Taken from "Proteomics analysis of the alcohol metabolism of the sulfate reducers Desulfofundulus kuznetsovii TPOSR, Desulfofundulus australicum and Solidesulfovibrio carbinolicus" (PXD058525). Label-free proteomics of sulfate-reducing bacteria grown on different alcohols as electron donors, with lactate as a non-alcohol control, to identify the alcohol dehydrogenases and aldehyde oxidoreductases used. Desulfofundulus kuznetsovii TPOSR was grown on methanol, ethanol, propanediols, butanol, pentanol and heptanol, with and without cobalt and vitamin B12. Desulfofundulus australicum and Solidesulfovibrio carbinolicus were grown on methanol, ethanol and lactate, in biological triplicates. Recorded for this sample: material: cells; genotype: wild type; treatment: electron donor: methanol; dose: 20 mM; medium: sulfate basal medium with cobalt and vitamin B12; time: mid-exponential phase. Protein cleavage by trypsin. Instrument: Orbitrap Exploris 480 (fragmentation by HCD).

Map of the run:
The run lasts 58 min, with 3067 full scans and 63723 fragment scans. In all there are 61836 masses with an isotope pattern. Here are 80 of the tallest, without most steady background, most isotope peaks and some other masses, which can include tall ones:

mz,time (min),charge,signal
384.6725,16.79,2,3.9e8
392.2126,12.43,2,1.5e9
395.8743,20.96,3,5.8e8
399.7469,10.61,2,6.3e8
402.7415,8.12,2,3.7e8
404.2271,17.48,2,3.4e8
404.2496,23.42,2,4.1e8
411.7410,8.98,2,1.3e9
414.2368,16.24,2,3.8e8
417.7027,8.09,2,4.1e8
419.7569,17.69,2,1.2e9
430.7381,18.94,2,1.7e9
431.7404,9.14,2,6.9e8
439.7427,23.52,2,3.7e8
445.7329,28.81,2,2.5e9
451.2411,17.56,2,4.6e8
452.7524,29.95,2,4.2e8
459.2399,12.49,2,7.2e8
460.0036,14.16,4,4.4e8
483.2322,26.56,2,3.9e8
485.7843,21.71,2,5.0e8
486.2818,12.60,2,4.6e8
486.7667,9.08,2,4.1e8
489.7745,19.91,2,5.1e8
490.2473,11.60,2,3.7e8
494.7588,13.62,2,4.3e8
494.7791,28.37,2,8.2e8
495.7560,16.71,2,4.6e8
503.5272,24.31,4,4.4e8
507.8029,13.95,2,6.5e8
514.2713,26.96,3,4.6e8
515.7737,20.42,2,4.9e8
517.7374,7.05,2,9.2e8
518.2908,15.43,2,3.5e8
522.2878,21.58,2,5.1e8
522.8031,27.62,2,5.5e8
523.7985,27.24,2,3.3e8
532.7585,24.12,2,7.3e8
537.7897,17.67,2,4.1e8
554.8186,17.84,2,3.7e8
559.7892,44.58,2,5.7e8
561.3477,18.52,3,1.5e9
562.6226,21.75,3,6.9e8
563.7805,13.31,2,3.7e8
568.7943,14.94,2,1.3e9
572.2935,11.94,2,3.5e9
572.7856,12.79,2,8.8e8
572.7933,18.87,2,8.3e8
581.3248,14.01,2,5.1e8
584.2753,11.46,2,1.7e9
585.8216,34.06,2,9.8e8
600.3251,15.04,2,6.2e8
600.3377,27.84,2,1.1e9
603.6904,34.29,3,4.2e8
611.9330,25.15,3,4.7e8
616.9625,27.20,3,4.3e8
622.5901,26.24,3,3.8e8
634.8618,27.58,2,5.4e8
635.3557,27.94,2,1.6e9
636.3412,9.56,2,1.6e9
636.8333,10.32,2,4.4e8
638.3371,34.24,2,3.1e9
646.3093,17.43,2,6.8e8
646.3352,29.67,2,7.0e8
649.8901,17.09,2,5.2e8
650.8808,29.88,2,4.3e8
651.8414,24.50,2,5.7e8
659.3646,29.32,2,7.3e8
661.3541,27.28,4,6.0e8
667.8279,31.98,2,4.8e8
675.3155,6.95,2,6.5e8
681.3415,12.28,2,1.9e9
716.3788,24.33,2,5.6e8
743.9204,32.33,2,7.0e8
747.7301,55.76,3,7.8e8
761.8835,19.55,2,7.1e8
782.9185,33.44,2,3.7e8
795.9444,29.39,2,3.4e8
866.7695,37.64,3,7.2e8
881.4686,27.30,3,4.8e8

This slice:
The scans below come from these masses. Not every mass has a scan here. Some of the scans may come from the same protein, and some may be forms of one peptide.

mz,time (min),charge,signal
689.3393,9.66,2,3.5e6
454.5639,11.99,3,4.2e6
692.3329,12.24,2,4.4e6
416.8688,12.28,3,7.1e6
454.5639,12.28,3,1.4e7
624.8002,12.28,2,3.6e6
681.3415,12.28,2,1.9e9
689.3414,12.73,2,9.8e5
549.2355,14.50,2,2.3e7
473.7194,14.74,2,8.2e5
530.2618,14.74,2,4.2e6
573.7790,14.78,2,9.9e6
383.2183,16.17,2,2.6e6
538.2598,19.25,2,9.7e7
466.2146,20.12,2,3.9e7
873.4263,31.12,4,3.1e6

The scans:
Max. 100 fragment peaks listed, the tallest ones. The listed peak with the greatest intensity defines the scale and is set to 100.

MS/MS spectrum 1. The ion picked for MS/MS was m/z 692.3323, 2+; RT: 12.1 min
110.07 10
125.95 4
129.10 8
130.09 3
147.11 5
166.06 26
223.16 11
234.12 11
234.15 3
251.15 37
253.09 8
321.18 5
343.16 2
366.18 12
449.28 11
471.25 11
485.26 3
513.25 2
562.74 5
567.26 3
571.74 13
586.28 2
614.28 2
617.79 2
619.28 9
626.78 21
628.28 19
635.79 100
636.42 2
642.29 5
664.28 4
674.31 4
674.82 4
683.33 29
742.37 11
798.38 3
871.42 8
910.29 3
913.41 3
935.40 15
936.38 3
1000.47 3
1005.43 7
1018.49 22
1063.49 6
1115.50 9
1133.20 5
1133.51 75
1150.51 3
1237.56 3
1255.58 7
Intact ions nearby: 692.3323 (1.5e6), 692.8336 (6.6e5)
Call: IHDFEGVDKSSK + a sodium ion in place of a proton (+21.982 Da) (site open)
Reliability: very likely, 90%
Explained peaks: 147.11 [y1], 234.15 [y2], 321.18 [y3], 449.28 [y4], 586.28 [y5], 742.37 [y7], 871.42 [y8], 1018.49 [y9], 1133.51 [y10], 567.26 [y10 2+], 635.79 [y11 2+], 251.15 [b2], 366.18 [b3], 513.25 [b4], 642.29 [b5], 798.38 [b7], 935.40 [b8], 1063.49 [b9], 1150.51 [b10], 1237.56 [b11], 619.28 [b11 2+], 129.10 [y1-H2O], 130.09 [y1-NH3], 1000.47 [y9-H2O], 1115.50 [y10-H2O], 626.78 [y11-H2O 2+], 223.16 [a2], 683.33 [parent-H2O 2+], 253.09 [int. HD], 110.07 [imm H]

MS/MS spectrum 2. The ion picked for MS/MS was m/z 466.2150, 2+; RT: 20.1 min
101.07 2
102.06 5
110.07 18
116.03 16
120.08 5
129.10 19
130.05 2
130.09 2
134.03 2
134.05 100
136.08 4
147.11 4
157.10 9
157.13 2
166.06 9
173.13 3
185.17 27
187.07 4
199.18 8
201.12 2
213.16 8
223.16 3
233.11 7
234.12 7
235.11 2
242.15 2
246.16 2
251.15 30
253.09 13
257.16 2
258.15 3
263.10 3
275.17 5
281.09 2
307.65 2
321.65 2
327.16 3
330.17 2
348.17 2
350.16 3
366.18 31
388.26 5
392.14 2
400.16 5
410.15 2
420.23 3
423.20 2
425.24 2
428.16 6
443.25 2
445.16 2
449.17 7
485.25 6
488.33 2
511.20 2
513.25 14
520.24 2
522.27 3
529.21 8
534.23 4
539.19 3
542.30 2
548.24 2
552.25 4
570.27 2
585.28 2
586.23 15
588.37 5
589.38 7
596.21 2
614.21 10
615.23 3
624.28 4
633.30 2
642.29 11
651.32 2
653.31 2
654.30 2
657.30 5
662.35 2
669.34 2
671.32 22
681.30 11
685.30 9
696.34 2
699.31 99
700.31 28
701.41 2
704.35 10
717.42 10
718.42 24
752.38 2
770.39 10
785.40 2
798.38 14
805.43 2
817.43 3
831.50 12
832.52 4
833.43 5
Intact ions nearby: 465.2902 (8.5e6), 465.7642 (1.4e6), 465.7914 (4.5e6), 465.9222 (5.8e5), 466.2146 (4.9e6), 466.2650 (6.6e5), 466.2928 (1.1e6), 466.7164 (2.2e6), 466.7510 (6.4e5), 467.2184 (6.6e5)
Against scan 1, this peptide measures about 452.23 Da lighter. Recurring here: that scan's b2, b3, b4, b5 and b7. Shifted by that mass: scan 1's y5 to 134.05 (y1 here).
Call: IHDFEGVD
Reliability: near certain, 98%
Explained peaks: 134.05 [y1], 233.11 [y2], 251.15 [b2], 366.18 [b3], 513.25 [b4], 642.29 [b5], 321.65 [b5 2+], 699.31 [b6], 350.16 [b6 2+], 798.38 [b7], 116.03 [y1-H2O], 548.24 [y5-H2O], 348.17 [b3-H2O], 624.28 [b5-H2O], 681.30 [b6-H2O], 223.16 [a2], 485.25 [a4], 671.32 [a6], 770.39 [a7], 129.10 [int. GV-CO], 157.10 [int. GV], 187.07 [int. EG], 235.11 [int. DF-CO], 253.09 [int. HD], 263.10 [int. DF], 392.14 [int. DFE], 400.16 [int. HDF], 449.17 [int. DFEG], 529.21 [int. HDFE], 102.06 [imm E], 110.07 [imm H], 120.08 [imm F]

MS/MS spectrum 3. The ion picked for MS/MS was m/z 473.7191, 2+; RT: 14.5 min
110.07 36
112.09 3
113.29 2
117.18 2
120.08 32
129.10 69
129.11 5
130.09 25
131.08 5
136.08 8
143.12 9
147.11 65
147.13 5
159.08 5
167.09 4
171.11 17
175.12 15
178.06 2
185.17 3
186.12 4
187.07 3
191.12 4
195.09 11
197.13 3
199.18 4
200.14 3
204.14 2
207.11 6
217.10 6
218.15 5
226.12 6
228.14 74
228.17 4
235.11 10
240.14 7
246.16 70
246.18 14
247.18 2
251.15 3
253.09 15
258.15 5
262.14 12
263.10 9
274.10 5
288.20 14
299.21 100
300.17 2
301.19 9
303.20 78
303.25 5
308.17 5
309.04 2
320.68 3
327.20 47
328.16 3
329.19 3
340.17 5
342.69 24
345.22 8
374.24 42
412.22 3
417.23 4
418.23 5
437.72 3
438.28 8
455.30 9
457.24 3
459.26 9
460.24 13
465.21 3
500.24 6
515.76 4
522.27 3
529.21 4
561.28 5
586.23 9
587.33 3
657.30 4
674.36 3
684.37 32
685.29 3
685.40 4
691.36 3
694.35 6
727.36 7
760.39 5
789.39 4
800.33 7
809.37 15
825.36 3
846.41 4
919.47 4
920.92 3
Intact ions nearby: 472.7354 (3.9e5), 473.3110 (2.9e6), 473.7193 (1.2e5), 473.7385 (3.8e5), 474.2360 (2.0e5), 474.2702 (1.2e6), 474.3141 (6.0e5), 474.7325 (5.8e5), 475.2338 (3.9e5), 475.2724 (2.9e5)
Call: HDFEGVDK
Reliability: near certain, 98%
Explained peaks: 147.11 [y1], 262.14 [y2], 418.23 [y4], 694.35 [y6], 809.37 [y7], 253.09 [b2], 529.21 [b4], 586.23 [b5], 685.29 [b6], 800.33 [b7], 129.10 [y1-H2O], 130.09 [y1-NH3], 110.07 [imm H], 120.08 [imm F]

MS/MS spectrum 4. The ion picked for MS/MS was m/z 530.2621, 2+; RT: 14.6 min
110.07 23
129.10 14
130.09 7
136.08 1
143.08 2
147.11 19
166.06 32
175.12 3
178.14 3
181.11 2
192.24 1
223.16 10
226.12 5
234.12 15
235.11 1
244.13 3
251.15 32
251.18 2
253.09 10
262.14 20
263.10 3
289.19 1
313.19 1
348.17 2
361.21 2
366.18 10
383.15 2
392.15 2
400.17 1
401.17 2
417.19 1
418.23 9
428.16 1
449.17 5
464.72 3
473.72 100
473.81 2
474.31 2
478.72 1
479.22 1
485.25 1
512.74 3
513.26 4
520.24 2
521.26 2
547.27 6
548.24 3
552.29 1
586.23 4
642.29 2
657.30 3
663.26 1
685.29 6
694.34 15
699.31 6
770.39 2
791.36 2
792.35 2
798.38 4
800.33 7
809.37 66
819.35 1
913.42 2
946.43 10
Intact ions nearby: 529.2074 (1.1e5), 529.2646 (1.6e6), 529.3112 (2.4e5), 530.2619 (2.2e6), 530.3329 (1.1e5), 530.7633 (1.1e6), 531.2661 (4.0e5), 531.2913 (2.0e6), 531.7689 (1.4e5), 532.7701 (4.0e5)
Relative to scan 3, this peptide measures about 113.09 Da heavier. The two peak together, so the shorter may have broken off the longer in the ion source. Shared peaks include that scan's y1, y2, y4, y6 and y7. Moved by the same mass: scan 3's b2 to 366.18 (b3 here), b4 to 642.29 (b5 here), b5 to 699.31 (b6 here), b6 to 798.38 (b7 here), b7 to 913.42 (b8 here).
Call: IHDFEGVDK
Reliability: near certain, 99%
Explained peaks: 147.11 [y1], 262.14 [y2], 361.21 [y3], 418.23 [y4], 547.27 [y5], 694.34 [y6], 809.37 [y7], 946.43 [y8], 473.72 [y8 2+], 251.15 [b2], 366.18 [b3], 642.29 [b5], 699.31 [b6], 798.38 [b7], 913.42 [b8], 129.10 [y1-H2O], 130.09 [y1-NH3], 244.13 [y2-H2O], 791.36 [y7-H2O], 792.35 [y7-NH3], 464.72 [y8-H2O 2+], 348.17 [b3-H2O], 223.16 [a2], 770.39 [a7], 521.26 [parent-H2O 2+], 235.11 [int. DF-CO], 253.09 [int. HD], 263.10 [int. DF], 392.15 [int. DFE], 400.17 [int. HDF], 401.17 [int. EGVD], 449.17 [int. DFEG], 110.07 [imm H]

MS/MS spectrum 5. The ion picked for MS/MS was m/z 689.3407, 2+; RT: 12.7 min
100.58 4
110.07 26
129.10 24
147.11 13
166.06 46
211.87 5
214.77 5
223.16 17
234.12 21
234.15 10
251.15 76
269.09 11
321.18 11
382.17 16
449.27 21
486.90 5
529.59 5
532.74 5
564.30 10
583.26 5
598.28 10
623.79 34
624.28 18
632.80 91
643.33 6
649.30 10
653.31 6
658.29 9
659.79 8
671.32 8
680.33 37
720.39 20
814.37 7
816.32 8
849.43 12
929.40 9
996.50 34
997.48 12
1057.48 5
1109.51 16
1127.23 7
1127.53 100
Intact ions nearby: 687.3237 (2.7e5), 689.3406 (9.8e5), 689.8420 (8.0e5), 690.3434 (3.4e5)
Call: no reliable match

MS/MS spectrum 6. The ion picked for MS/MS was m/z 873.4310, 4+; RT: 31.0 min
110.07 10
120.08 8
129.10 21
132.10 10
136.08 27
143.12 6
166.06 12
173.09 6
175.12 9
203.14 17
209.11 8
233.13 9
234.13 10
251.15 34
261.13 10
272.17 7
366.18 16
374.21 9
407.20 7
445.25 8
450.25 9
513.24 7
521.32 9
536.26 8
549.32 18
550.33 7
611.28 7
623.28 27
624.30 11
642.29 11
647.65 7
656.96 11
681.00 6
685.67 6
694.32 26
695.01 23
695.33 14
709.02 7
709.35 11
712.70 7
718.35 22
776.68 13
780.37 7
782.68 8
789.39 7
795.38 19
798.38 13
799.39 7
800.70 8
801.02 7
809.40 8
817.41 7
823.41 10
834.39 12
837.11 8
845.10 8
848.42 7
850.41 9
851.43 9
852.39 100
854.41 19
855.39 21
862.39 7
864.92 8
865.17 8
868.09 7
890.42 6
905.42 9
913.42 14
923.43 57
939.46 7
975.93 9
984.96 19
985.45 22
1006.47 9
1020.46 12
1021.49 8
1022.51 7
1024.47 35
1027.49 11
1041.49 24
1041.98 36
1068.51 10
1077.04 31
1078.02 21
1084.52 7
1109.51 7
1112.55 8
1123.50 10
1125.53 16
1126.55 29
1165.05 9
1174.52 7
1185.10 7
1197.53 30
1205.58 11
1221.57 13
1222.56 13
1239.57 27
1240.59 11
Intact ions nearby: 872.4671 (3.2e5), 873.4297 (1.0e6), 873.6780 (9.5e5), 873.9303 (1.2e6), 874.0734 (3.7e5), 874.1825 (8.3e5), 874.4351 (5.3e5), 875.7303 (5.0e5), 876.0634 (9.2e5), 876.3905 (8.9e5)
Relative to scan 4, this peptide measures about 2431.19 Da heavier. The peaks in common include that scan's b2, b3, b5, b7 and b8.
Call: IHDFEGVDKSSKSFMPYLAVNTTAGTASEMTR
Reliability: near certain, 99%
Explained peaks: 175.12 [y1], 407.20 [y3], 536.26 [y4], 623.28 [y5], 694.32 [y6], 795.38 [y7], 852.39 [y8], 923.43 [y9], 1024.47 [y10], 1125.53 [y11], 1239.57 [y12], 817.41 [y23 3+], 251.15 [b2], 366.18 [b3], 513.24 [b4], 642.29 [b5], 798.38 [b7], 913.42 [b8], 1041.49 [b9], 789.39 [b14 2+], 984.96 [b17 2+], 1077.04 [b19 2+], 718.35 [b19 3+], 1126.55 [b20 2+], 834.39 [y8-H2O], 905.42 [y9-H2O], 1006.47 [y10-H2O], 1221.57 [y12-H2O], 1222.56 [y12-NH3], 611.28 [y12-H2O 2+], 780.37 [b7-H2O], 1197.53 [b11-H2O], 1068.51 [b19-NH3 2+], 173.09 [int. TA], 233.13 [int. PY-CO], 261.13 [int. PY], 374.21 [int. PYL], 445.25 [int. PYLA], 110.07 [imm H], 120.08 [imm F], 136.08 [imm Y]

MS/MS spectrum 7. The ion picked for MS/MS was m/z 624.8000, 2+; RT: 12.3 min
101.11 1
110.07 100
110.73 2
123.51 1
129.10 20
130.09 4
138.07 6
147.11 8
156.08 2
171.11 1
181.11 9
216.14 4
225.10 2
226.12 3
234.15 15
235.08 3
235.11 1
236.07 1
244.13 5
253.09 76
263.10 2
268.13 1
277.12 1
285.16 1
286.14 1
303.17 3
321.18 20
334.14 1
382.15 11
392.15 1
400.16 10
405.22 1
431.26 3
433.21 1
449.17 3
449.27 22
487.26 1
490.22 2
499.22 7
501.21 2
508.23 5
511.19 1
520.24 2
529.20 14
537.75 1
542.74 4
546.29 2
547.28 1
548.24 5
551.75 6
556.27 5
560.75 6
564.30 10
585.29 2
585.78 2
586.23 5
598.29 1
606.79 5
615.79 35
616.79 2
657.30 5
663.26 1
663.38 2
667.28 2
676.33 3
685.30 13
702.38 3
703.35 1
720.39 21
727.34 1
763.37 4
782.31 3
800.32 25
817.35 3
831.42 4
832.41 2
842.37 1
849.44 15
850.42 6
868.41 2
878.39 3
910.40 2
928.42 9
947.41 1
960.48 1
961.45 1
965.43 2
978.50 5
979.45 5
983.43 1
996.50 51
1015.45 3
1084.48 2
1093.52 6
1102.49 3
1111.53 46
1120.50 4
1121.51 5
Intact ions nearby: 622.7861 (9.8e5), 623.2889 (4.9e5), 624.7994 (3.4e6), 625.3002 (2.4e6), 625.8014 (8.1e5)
Against scan 3, this peptide measures about 302.16 Da heavier. Recurring here: scan 3's b2, b4, b5, b6, b7 and y1. Moved by the same mass: that scan's y2 to 564.30 (y5 here), y4 to 720.39 (y7 here), y6 to 996.50 (y9 here), y7 to 1111.53 (y10 here).
Call: HDFEGVDKSSK
Reliability: near certain, 99%
Explained peaks: 147.11 [y1], 234.15 [y2], 321.18 [y3], 449.27 [y4], 564.30 [y5], 720.39 [y7], 849.44 [y8], 996.50 [y9], 1111.53 [y10], 556.27 [y10 2+], 253.09 [b2], 400.16 [b3], 529.20 [b4], 586.23 [b5], 685.30 [b6], 800.32 [b7], 928.42 [b8], 1015.45 [b9], 508.23 [b9 2+], 1102.49 [b10], 551.75 [b10 2+], 129.10 [y1-H2O], 130.09 [y1-NH3], 216.14 [y2-H2O], 303.17 [y3-H2O], 431.26 [y4-H2O], 546.29 [y5-H2O], 547.28 [y5-NH3], 702.38 [y7-H2O], 831.42 [y8-H2O], 832.41 [y8-NH3], 978.50 [y9-H2O], 1093.52 [y10-H2O], 235.08 [b2-H2O], 382.15 [b3-H2O], 667.28 [b6-H2O], 782.31 [b7-H2O], 910.40 [b8-H2O], 499.22 [b9-H2O 2+], 1084.48 [b10-H2O], 542.74 [b10-H2O 2+], 225.10 [a2], 501.21 [a4], 657.30 [a6], 615.79 [parent-H2O 2+], 235.11 [int. DF-CO], 244.13 [int. DK], 263.10 [int. DF], 268.13 [int. EGV-H2O], 277.12 [int. FE], 286.14 [int. EGV], 334.14 [int. FEG], 392.15 [int. DFE], 433.21 [int. FEGV], 449.17 [int. DFEG], 101.11 [imm K], 110.07 [imm H]

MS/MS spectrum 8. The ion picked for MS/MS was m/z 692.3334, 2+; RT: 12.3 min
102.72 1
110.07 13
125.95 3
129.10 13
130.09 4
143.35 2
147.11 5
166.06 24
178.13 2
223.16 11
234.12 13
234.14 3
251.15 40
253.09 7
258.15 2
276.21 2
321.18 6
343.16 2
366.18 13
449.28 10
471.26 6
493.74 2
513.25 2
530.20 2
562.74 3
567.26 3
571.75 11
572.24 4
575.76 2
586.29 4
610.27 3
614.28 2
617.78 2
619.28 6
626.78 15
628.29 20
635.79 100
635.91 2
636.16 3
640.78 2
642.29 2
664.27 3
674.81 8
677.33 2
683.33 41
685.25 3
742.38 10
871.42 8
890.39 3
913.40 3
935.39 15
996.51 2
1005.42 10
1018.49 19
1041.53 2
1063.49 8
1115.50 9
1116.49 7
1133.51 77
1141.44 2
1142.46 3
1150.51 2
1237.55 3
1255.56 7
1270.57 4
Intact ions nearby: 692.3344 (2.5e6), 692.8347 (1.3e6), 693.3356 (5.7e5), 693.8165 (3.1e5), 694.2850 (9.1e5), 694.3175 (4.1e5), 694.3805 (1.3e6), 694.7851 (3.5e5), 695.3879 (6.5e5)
The same precursor as scan 1 and at about the same time. Recurring here: that scan's y4, y5, y7, y8, y9, y10, y10 2+ and y11 2+.
Call: IHDFEGVDKSSK plus a sodium ion in place of a proton (+21.982 Da), site not determined
Reliability: very likely, 90%
Explained peaks: 147.11 [y1], 234.14 [y2], 321.18 [y3], 449.28 [y4], 586.29 [y5], 742.38 [y7], 871.42 [y8], 1018.49 [y9], 1133.51 [y10], 567.26 [y10 2+], 1270.57 [y11], 635.79 [y11 2+], 251.15 [b2], 366.18 [b3], 513.25 [b4], 642.29 [b5], 935.39 [b8], 1063.49 [b9], 1150.51 [b10], 575.76 [b10 2+], 1237.55 [b11], 619.28 [b11 2+], 129.10 [y1-H2O], 130.09 [y1-NH3], 1115.50 [y10-H2O], 1116.49 [y10-NH3], 626.78 [y11-H2O 2+], 610.27 [b11-H2O 2+], 223.16 [a2], 683.33 [parent-H2O 2+], 253.09 [int. HD], 110.07 [imm H]

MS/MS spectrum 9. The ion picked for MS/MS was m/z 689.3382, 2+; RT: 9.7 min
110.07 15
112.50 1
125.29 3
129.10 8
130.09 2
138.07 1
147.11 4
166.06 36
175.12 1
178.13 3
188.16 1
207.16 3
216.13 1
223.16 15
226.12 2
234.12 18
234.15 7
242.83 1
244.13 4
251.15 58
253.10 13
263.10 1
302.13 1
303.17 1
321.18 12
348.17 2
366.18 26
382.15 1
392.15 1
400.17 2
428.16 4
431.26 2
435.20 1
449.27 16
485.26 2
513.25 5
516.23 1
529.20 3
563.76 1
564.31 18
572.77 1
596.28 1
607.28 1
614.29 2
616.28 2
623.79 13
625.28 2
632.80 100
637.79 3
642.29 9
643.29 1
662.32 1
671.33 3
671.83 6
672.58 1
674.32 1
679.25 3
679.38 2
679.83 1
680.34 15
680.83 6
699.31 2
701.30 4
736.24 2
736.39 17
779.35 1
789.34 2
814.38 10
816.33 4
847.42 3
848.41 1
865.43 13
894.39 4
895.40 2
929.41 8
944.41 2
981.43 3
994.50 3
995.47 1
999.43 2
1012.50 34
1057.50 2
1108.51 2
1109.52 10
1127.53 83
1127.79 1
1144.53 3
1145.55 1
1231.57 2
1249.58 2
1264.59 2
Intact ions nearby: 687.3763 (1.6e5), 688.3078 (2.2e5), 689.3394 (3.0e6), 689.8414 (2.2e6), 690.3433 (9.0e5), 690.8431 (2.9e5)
Call: no confident match

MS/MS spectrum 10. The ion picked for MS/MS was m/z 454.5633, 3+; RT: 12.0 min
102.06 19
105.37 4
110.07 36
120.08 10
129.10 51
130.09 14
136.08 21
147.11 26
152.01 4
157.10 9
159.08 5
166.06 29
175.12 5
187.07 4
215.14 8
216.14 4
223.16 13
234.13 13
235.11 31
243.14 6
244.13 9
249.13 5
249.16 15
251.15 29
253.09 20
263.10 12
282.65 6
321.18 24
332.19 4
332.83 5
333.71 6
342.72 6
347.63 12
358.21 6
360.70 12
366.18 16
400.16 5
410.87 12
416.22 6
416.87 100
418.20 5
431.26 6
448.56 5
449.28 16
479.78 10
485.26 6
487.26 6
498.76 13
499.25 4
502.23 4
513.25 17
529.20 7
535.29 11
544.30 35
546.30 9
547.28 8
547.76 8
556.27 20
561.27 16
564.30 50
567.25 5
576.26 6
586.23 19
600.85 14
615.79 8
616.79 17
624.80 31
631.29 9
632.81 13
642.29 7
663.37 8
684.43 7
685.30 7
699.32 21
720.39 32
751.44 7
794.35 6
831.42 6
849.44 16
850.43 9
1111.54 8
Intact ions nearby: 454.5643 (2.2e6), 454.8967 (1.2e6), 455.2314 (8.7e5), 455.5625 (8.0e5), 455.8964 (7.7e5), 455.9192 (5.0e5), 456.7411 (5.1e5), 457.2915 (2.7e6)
Relative to scan 1, the neutral mass is about 21.98 Da lighter. Shared peaks include scan 1's b2, b3, b4, b5, y1, y3 and y4. Moved by the same mass, divided by the ion's charge: that scan's y5 to 564.30, y7 to 720.39, y8 to 849.44, y10 to 1111.54, y10 2+ to 556.27.
Call: IHDFEGVDKSSK
Reliability: near certain, 99%
Explained peaks: 147.11 [y1], 321.18 [y3], 449.28 [y4], 564.30 [y5], 282.65 [y5 2+], 663.37 [y6], 332.19 [y6 2+], 720.39 [y7], 360.70 [y7 2+], 849.44 [y8], 498.76 [y9 2+], 1111.54 [y10], 556.27 [y10 2+], 624.80 [y11 2+], 416.87 [y11 3+], 251.15 [b2], 366.18 [b3], 513.25 [b4], 642.29 [b5], 699.32 [b6], 129.10 [y1-H2O], 130.09 [y1-NH3], 216.14 [y2-H2O], 431.26 [y4-H2O], 546.30 [y5-H2O], 547.28 [y5-NH3], 831.42 [y8-H2O], 416.22 [y8-H2O 2+], 547.76 [y10-NH3 2+], 615.79 [y11-H2O 2+], 223.16 [a2], 485.26 [a4], 448.56 [parent-H2O 3+], 157.10 [int. GV], 159.08 [int. EG-CO], 187.07 [int. EG], 235.11 [int. DF-CO], 244.13 [int. DK], 253.09 [int. HD], 263.10 [int. DF], 400.16 [int. HDF], 418.20 [int. DKSS], 529.20 [int. HDFE], 102.06 [imm E], 110.07 [imm H], 120.08 [imm F]

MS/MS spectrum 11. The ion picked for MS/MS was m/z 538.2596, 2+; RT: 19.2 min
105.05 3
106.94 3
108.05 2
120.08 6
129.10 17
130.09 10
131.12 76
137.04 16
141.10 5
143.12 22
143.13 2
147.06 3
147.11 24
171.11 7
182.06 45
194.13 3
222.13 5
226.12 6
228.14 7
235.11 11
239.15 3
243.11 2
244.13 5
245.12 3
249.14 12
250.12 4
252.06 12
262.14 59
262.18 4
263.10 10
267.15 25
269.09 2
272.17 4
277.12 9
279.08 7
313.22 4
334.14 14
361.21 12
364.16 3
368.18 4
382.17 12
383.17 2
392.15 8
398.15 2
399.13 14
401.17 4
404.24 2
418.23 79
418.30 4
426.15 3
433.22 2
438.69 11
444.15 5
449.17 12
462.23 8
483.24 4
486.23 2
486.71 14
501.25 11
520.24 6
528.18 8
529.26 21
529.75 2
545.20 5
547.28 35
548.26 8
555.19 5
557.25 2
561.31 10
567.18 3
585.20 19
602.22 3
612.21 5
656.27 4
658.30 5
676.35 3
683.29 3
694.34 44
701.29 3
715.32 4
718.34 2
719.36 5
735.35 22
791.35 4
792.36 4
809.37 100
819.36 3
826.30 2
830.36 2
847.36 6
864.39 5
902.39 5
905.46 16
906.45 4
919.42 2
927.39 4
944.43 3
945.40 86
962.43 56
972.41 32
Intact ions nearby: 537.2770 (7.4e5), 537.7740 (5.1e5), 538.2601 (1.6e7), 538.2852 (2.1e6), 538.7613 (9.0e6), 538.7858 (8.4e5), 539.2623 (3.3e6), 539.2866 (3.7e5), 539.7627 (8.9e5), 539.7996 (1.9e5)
Relative to scan 4, this peptide measures about 15.99 Da heavier. The peaks in common include scan 4's y1, y2, y3, y4, y5, y6 and y7. Moved by the same mass: that scan's b2 to 267.15, b3 to 382.17, y8 to 962.43.
Call: IH[Oxidation]DFEGVDK
Reliability: very likely, 90%
Explained peaks: 147.11 [y1], 262.14 [y2], 361.21 [y3], 418.23 [y4], 547.28 [y5], 694.34 [y6], 809.37 [y7], 962.43 [y8], 267.15 [b2], 382.17 [b3], 129.10 [y1-H2O], 130.09 [y1-NH3], 244.13 [y2-H2O], 245.12 [y2-NH3], 791.35 [y7-H2O], 945.40 [y8-NH3], 249.14 [b2-H2O], 364.16 [b3-H2O], 239.15 [a2], 235.11 [int. DF-CO], 263.10 [int. DF], 269.09 [int. H[Oxidation]D], 277.12 [int. FE], 334.14 [int. FEG], 392.15 [int. DFE], 401.17 [int. EGVD], 449.17 [int. DFEG], 545.20 [int. H[Oxidation]DFE], 120.08 [imm F]

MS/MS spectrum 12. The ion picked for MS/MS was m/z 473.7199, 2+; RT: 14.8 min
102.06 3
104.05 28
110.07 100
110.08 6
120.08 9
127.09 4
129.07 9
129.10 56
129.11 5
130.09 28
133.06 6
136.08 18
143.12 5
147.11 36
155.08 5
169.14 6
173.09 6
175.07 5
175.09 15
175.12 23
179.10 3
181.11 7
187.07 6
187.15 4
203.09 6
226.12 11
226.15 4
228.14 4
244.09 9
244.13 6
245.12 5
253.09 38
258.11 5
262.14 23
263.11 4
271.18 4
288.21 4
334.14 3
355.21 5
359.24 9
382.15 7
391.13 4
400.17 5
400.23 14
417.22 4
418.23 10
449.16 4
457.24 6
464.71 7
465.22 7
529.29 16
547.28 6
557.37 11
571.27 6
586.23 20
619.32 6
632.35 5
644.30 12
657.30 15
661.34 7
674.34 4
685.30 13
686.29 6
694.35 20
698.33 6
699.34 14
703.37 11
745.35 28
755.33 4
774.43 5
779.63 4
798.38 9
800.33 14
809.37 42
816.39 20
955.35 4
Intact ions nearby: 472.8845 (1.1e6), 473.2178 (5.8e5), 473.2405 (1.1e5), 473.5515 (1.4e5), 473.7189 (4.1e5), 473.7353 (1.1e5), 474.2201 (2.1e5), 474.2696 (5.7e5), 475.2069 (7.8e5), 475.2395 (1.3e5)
Same precursor as scan 3 and at about the same time. The peaks in common include that scan's b5, b6, b7, y1, y2, y4, y6 and y7.
Call: HDFEGVDK
Reliability: near certain, 99%
Explained peaks: 147.11 [y1], 262.14 [y2], 418.23 [y4], 547.28 [y5], 694.35 [y6], 809.37 [y7], 253.09 [b2], 400.17 [b3], 586.23 [b5], 685.30 [b6], 800.33 [b7], 129.10 [y1-H2O], 130.09 [y1-NH3], 244.13 [y2-H2O], 245.12 [y2-NH3], 382.15 [b3-H2O], 657.30 [a6], 464.71 [parent-H2O 2+], 187.07 [int. EG], 263.11 [int. DF], 334.14 [int. FEG], 102.06 [imm E], 110.07 [imm H], 120.08 [imm F]

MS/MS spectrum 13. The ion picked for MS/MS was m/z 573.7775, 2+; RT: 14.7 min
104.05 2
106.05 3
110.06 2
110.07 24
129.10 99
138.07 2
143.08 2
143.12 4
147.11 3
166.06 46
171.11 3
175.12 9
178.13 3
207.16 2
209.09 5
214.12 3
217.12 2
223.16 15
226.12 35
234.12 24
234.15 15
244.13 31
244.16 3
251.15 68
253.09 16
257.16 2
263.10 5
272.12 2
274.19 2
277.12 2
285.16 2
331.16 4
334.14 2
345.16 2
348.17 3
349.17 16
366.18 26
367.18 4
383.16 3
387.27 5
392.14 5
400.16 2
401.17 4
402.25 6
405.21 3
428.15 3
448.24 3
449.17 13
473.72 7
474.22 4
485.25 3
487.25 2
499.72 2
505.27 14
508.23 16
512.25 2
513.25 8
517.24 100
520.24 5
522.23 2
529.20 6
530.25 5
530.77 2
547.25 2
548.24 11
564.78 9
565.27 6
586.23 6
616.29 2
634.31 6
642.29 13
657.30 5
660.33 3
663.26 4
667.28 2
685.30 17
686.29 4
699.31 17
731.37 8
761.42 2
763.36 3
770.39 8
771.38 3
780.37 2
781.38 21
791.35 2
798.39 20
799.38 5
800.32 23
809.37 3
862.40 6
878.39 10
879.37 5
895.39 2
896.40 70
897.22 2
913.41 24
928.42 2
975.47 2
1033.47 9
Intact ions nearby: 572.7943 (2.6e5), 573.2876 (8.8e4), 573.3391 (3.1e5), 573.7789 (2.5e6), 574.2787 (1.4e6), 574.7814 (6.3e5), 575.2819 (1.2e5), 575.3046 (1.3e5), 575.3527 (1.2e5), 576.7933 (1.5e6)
Compared with scan 4, this peptide measures about 87.03 Da heavier. The peaks in common include scan 4's b2, b3, b5, b6, b7 and b8. Shifted by that mass: scan 4's y1 to 234.15 (y2 here), y2 to 349.17 (y3 here), y3 to 448.24 (y4 here), y4 to 505.27 (y5 here), y5 to 634.31 (y6 here).
Call: IHDFEGVDKS
Reliability: near certain, 99%
Explained peaks: 106.05 [y1], 234.15 [y2], 349.17 [y3], 448.24 [y4], 505.27 [y5], 634.31 [y6], 781.38 [y7], 896.40 [y8], 1033.47 [y9], 517.24 [y9 2+], 251.15 [b2], 366.18 [b3], 513.25 [b4], 642.29 [b5], 699.31 [b6], 798.39 [b7], 913.41 [b8], 217.12 [y2-NH3], 331.16 [y3-H2O], 487.25 [y5-H2O], 244.13 [y5-H2O 2+], 616.29 [y6-H2O], 763.36 [y7-H2O], 878.39 [y8-H2O], 879.37 [y8-NH3], 508.23 [y9-H2O 2+], 348.17 [b3-H2O], 780.37 [b7-H2O], 512.25 [b9-H2O 2+], 223.16 [a2], 770.39 [a7], 564.78 [parent-H2O 2+], 565.27 [parent-NH3 2+], 253.09 [int. HD], 263.10 [int. DF], 272.12 [int. GVD], 277.12 [int. FE], 334.14 [int. FEG], 400.16 [int. HDF], 401.17 [int. EGVD], 449.17 [int. DFEG], 110.07 [imm H]

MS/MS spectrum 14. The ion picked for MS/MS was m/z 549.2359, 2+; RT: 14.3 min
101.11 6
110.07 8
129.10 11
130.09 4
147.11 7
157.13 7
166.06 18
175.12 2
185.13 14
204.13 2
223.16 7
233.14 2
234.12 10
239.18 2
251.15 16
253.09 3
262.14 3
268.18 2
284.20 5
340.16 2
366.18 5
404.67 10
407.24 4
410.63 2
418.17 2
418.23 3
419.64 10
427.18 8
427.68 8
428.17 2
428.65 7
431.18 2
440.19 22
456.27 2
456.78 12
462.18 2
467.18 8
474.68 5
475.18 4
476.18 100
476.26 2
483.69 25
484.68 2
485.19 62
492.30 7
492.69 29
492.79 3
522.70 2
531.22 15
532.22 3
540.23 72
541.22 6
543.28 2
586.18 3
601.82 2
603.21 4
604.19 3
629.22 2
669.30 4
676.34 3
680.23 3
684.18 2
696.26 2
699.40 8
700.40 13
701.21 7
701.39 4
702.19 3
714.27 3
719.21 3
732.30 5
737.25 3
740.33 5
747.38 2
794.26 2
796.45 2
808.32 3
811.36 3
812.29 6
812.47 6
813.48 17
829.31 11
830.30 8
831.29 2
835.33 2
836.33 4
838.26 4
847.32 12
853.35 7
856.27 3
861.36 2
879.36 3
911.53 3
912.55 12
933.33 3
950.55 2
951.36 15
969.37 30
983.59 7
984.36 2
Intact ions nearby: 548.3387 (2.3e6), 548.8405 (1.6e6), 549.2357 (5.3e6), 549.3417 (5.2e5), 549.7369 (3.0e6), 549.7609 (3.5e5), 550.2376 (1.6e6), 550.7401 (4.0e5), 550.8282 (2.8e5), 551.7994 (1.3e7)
Compared with scan 4, this peptide measures about 37.95 Da heavier. The peaks in common include scan 4's b2, b3, y1, y2 and y4. Moved by the same mass: that scan's b5 to 680.23, b6 to 737.25, b7 to 836.33, b8 to 951.36, y6 to 732.30.
Call: IHDFEGVDK plus a calcium ion in place of two protons (+37.947 Da), site not determined
Reliability: very likely, 90%
Explained peaks: 147.11 [y1], 262.14 [y2], 418.23 [y4], 732.30 [y6], 847.32 [y7], 984.36 [y8], 492.69 [y8 2+], 251.15 [b2], 366.18 [b3], 680.23 [b5], 737.25 [b6], 836.33 [b7], 951.36 [b8], 476.18 [b8 2+], 129.10 [y1-H2O], 130.09 [y1-NH3], 714.27 [y6-H2O], 829.31 [y7-H2O], 830.30 [y7-NH3], 483.69 [y8-H2O 2+], 233.14 [b2-H2O], 933.33 [b8-H2O], 467.18 [b8-H2O 2+], 223.16 [a2], 540.23 [parent-H2O 2+], 253.09 [int. HD], 101.11 [imm K], 110.07 [imm H]

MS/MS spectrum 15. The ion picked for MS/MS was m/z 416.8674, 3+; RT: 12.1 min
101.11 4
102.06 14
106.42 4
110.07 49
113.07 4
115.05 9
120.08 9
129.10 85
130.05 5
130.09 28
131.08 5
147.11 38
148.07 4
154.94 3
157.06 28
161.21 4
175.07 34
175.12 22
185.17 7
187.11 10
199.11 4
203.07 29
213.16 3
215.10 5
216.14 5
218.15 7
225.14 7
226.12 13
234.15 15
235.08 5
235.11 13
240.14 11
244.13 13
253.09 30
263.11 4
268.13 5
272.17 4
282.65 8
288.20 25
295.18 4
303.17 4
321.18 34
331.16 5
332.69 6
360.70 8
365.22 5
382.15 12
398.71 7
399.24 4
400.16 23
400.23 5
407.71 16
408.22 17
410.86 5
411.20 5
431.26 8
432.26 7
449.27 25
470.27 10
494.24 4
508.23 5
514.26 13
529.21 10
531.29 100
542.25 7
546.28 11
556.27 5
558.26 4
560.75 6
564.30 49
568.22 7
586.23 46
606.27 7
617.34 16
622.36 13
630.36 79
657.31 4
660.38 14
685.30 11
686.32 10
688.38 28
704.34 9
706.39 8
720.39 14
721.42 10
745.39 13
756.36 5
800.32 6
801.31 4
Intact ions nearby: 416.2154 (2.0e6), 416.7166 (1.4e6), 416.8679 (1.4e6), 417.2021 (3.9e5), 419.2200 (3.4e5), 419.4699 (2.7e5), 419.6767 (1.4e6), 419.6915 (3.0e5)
Same neutral mass as scan 7, at another charge and at about the same time. Recurring here: that scan's b9 2+, y1, y2, y3, y4, y5, y7 and y10 2+.
Call: HDFEGVDKSSK
Reliability: near certain, 99%
Explained peaks: 147.11 [y1], 234.15 [y2], 321.18 [y3], 449.27 [y4], 225.14 [y4 2+], 564.30 [y5], 282.65 [y5 2+], 720.39 [y7], 360.70 [y7 2+], 556.27 [y10 2+], 253.09 [b2], 400.16 [b3], 529.21 [b4], 586.23 [b5], 685.30 [b6], 800.32 [b7], 508.23 [b9 2+], 129.10 [y1-H2O], 130.09 [y1-NH3], 216.14 [y2-H2O], 303.17 [y3-H2O], 431.26 [y4-H2O], 235.08 [b2-H2O], 382.15 [b3-H2O], 568.22 [b5-H2O], 410.86 [parent-H2O 3+], 411.20 [parent-NH3 3+], 331.16 [int. DKS], 101.11 [imm K], 102.06 [imm E], 110.07 [imm H], 120.08 [imm F]

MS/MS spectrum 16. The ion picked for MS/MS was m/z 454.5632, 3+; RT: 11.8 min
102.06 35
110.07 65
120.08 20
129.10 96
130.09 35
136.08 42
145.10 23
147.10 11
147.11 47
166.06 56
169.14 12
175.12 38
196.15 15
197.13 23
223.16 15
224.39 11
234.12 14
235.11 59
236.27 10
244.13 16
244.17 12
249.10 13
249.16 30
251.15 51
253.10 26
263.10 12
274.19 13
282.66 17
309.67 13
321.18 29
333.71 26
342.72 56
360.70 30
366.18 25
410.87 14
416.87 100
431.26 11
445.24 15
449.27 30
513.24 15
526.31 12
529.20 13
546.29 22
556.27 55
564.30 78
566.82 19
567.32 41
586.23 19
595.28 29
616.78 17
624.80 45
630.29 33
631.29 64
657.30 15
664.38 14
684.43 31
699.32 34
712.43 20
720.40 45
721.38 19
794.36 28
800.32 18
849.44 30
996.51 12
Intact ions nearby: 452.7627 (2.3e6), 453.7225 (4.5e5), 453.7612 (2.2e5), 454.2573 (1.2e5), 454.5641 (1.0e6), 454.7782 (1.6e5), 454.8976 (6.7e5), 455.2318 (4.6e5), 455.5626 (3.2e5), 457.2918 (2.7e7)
The same precursor as scan 10 and at about the same time. Shared peaks include that scan's y5, y5 2+, y7, y7 2+, y8, y10 2+, y11 2+ and y11 3+.
Call: IHDFEGVDKSSK
Reliability: near certain, 99%
Explained peaks: 147.11 [y1], 321.18 [y3], 449.27 [y4], 564.30 [y5], 282.66 [y5 2+], 720.40 [y7], 360.70 [y7 2+], 849.44 [y8], 996.51 [y9], 556.27 [y10 2+], 624.80 [y11 2+], 416.87 [y11 3+], 251.15 [b2], 366.18 [b3], 513.24 [b4], 699.32 [b6], 129.10 [y1-H2O], 130.09 [y1-NH3], 431.26 [y4-H2O], 546.29 [y5-H2O], 223.16 [a2], 529.20 [int. HDFE], 102.06 [imm E], 110.07 [imm H], 120.08 [imm F]

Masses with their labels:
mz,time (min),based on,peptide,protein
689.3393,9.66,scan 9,no label,-
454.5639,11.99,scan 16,IHDFEGVDKSSK,L-threonine dehydrogenase (A0A4P6HFU0)
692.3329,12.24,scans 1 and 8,IHDFEGVDKSSK with a sodium ion in place of a proton (+21.982 Da); the site is not settled,L-threonine dehydrogenase (A0A4P6HFU0)
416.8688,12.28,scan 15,HDFEGVDKSSK,L-threonine dehydrogenase (A0A4P6HFU0)
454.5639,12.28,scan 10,IHDFEGVDKSSK,L-threonine dehydrogenase (A0A4P6HFU0)
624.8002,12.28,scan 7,HDFEGVDKSSK,L-threonine dehydrogenase (A0A4P6HFU0)
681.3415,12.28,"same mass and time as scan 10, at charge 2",IHDFEGVDKSSK,L-threonine dehydrogenase (A0A4P6HFU0)
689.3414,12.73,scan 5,no label,-
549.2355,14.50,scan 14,"IHDFEGVDK plus a calcium ion in place of two protons (+37.947 Da), site not determined",L-threonine dehydrogenase (A0A4P6HFU0)
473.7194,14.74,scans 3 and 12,HDFEGVDK,L-threonine dehydrogenase (A0A4P6HFU0)
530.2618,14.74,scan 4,IHDFEGVDK,L-threonine dehydrogenase (A0A4P6HFU0)
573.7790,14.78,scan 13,IHDFEGVDKS,L-threonine dehydrogenase (A0A4P6HFU0)
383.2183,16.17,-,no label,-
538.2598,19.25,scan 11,IH[Oxidation]DFEGVDK,L-threonine dehydrogenase (A0A4P6HFU0)
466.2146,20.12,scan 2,IHDFEGVD,L-threonine dehydrogenase (A0A4P6HFU0)
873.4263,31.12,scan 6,IHDFEGVDKSSKSFMPYLAVNTTAGTASEMTR,L-threonine dehydrogenase (A0A4P6HFU0)

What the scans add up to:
- Scans 1, 2, 3, 4, 6, 7, 8, 10, 11, 12, 13, 14, 15 and 16: 7 peptides of L-threonine dehydrogenase (C3Y92_00550, A0A4P6HFU0, Solidesulfovibrio carbinolicus). These scans cover residues 121-152 of its 393 residues.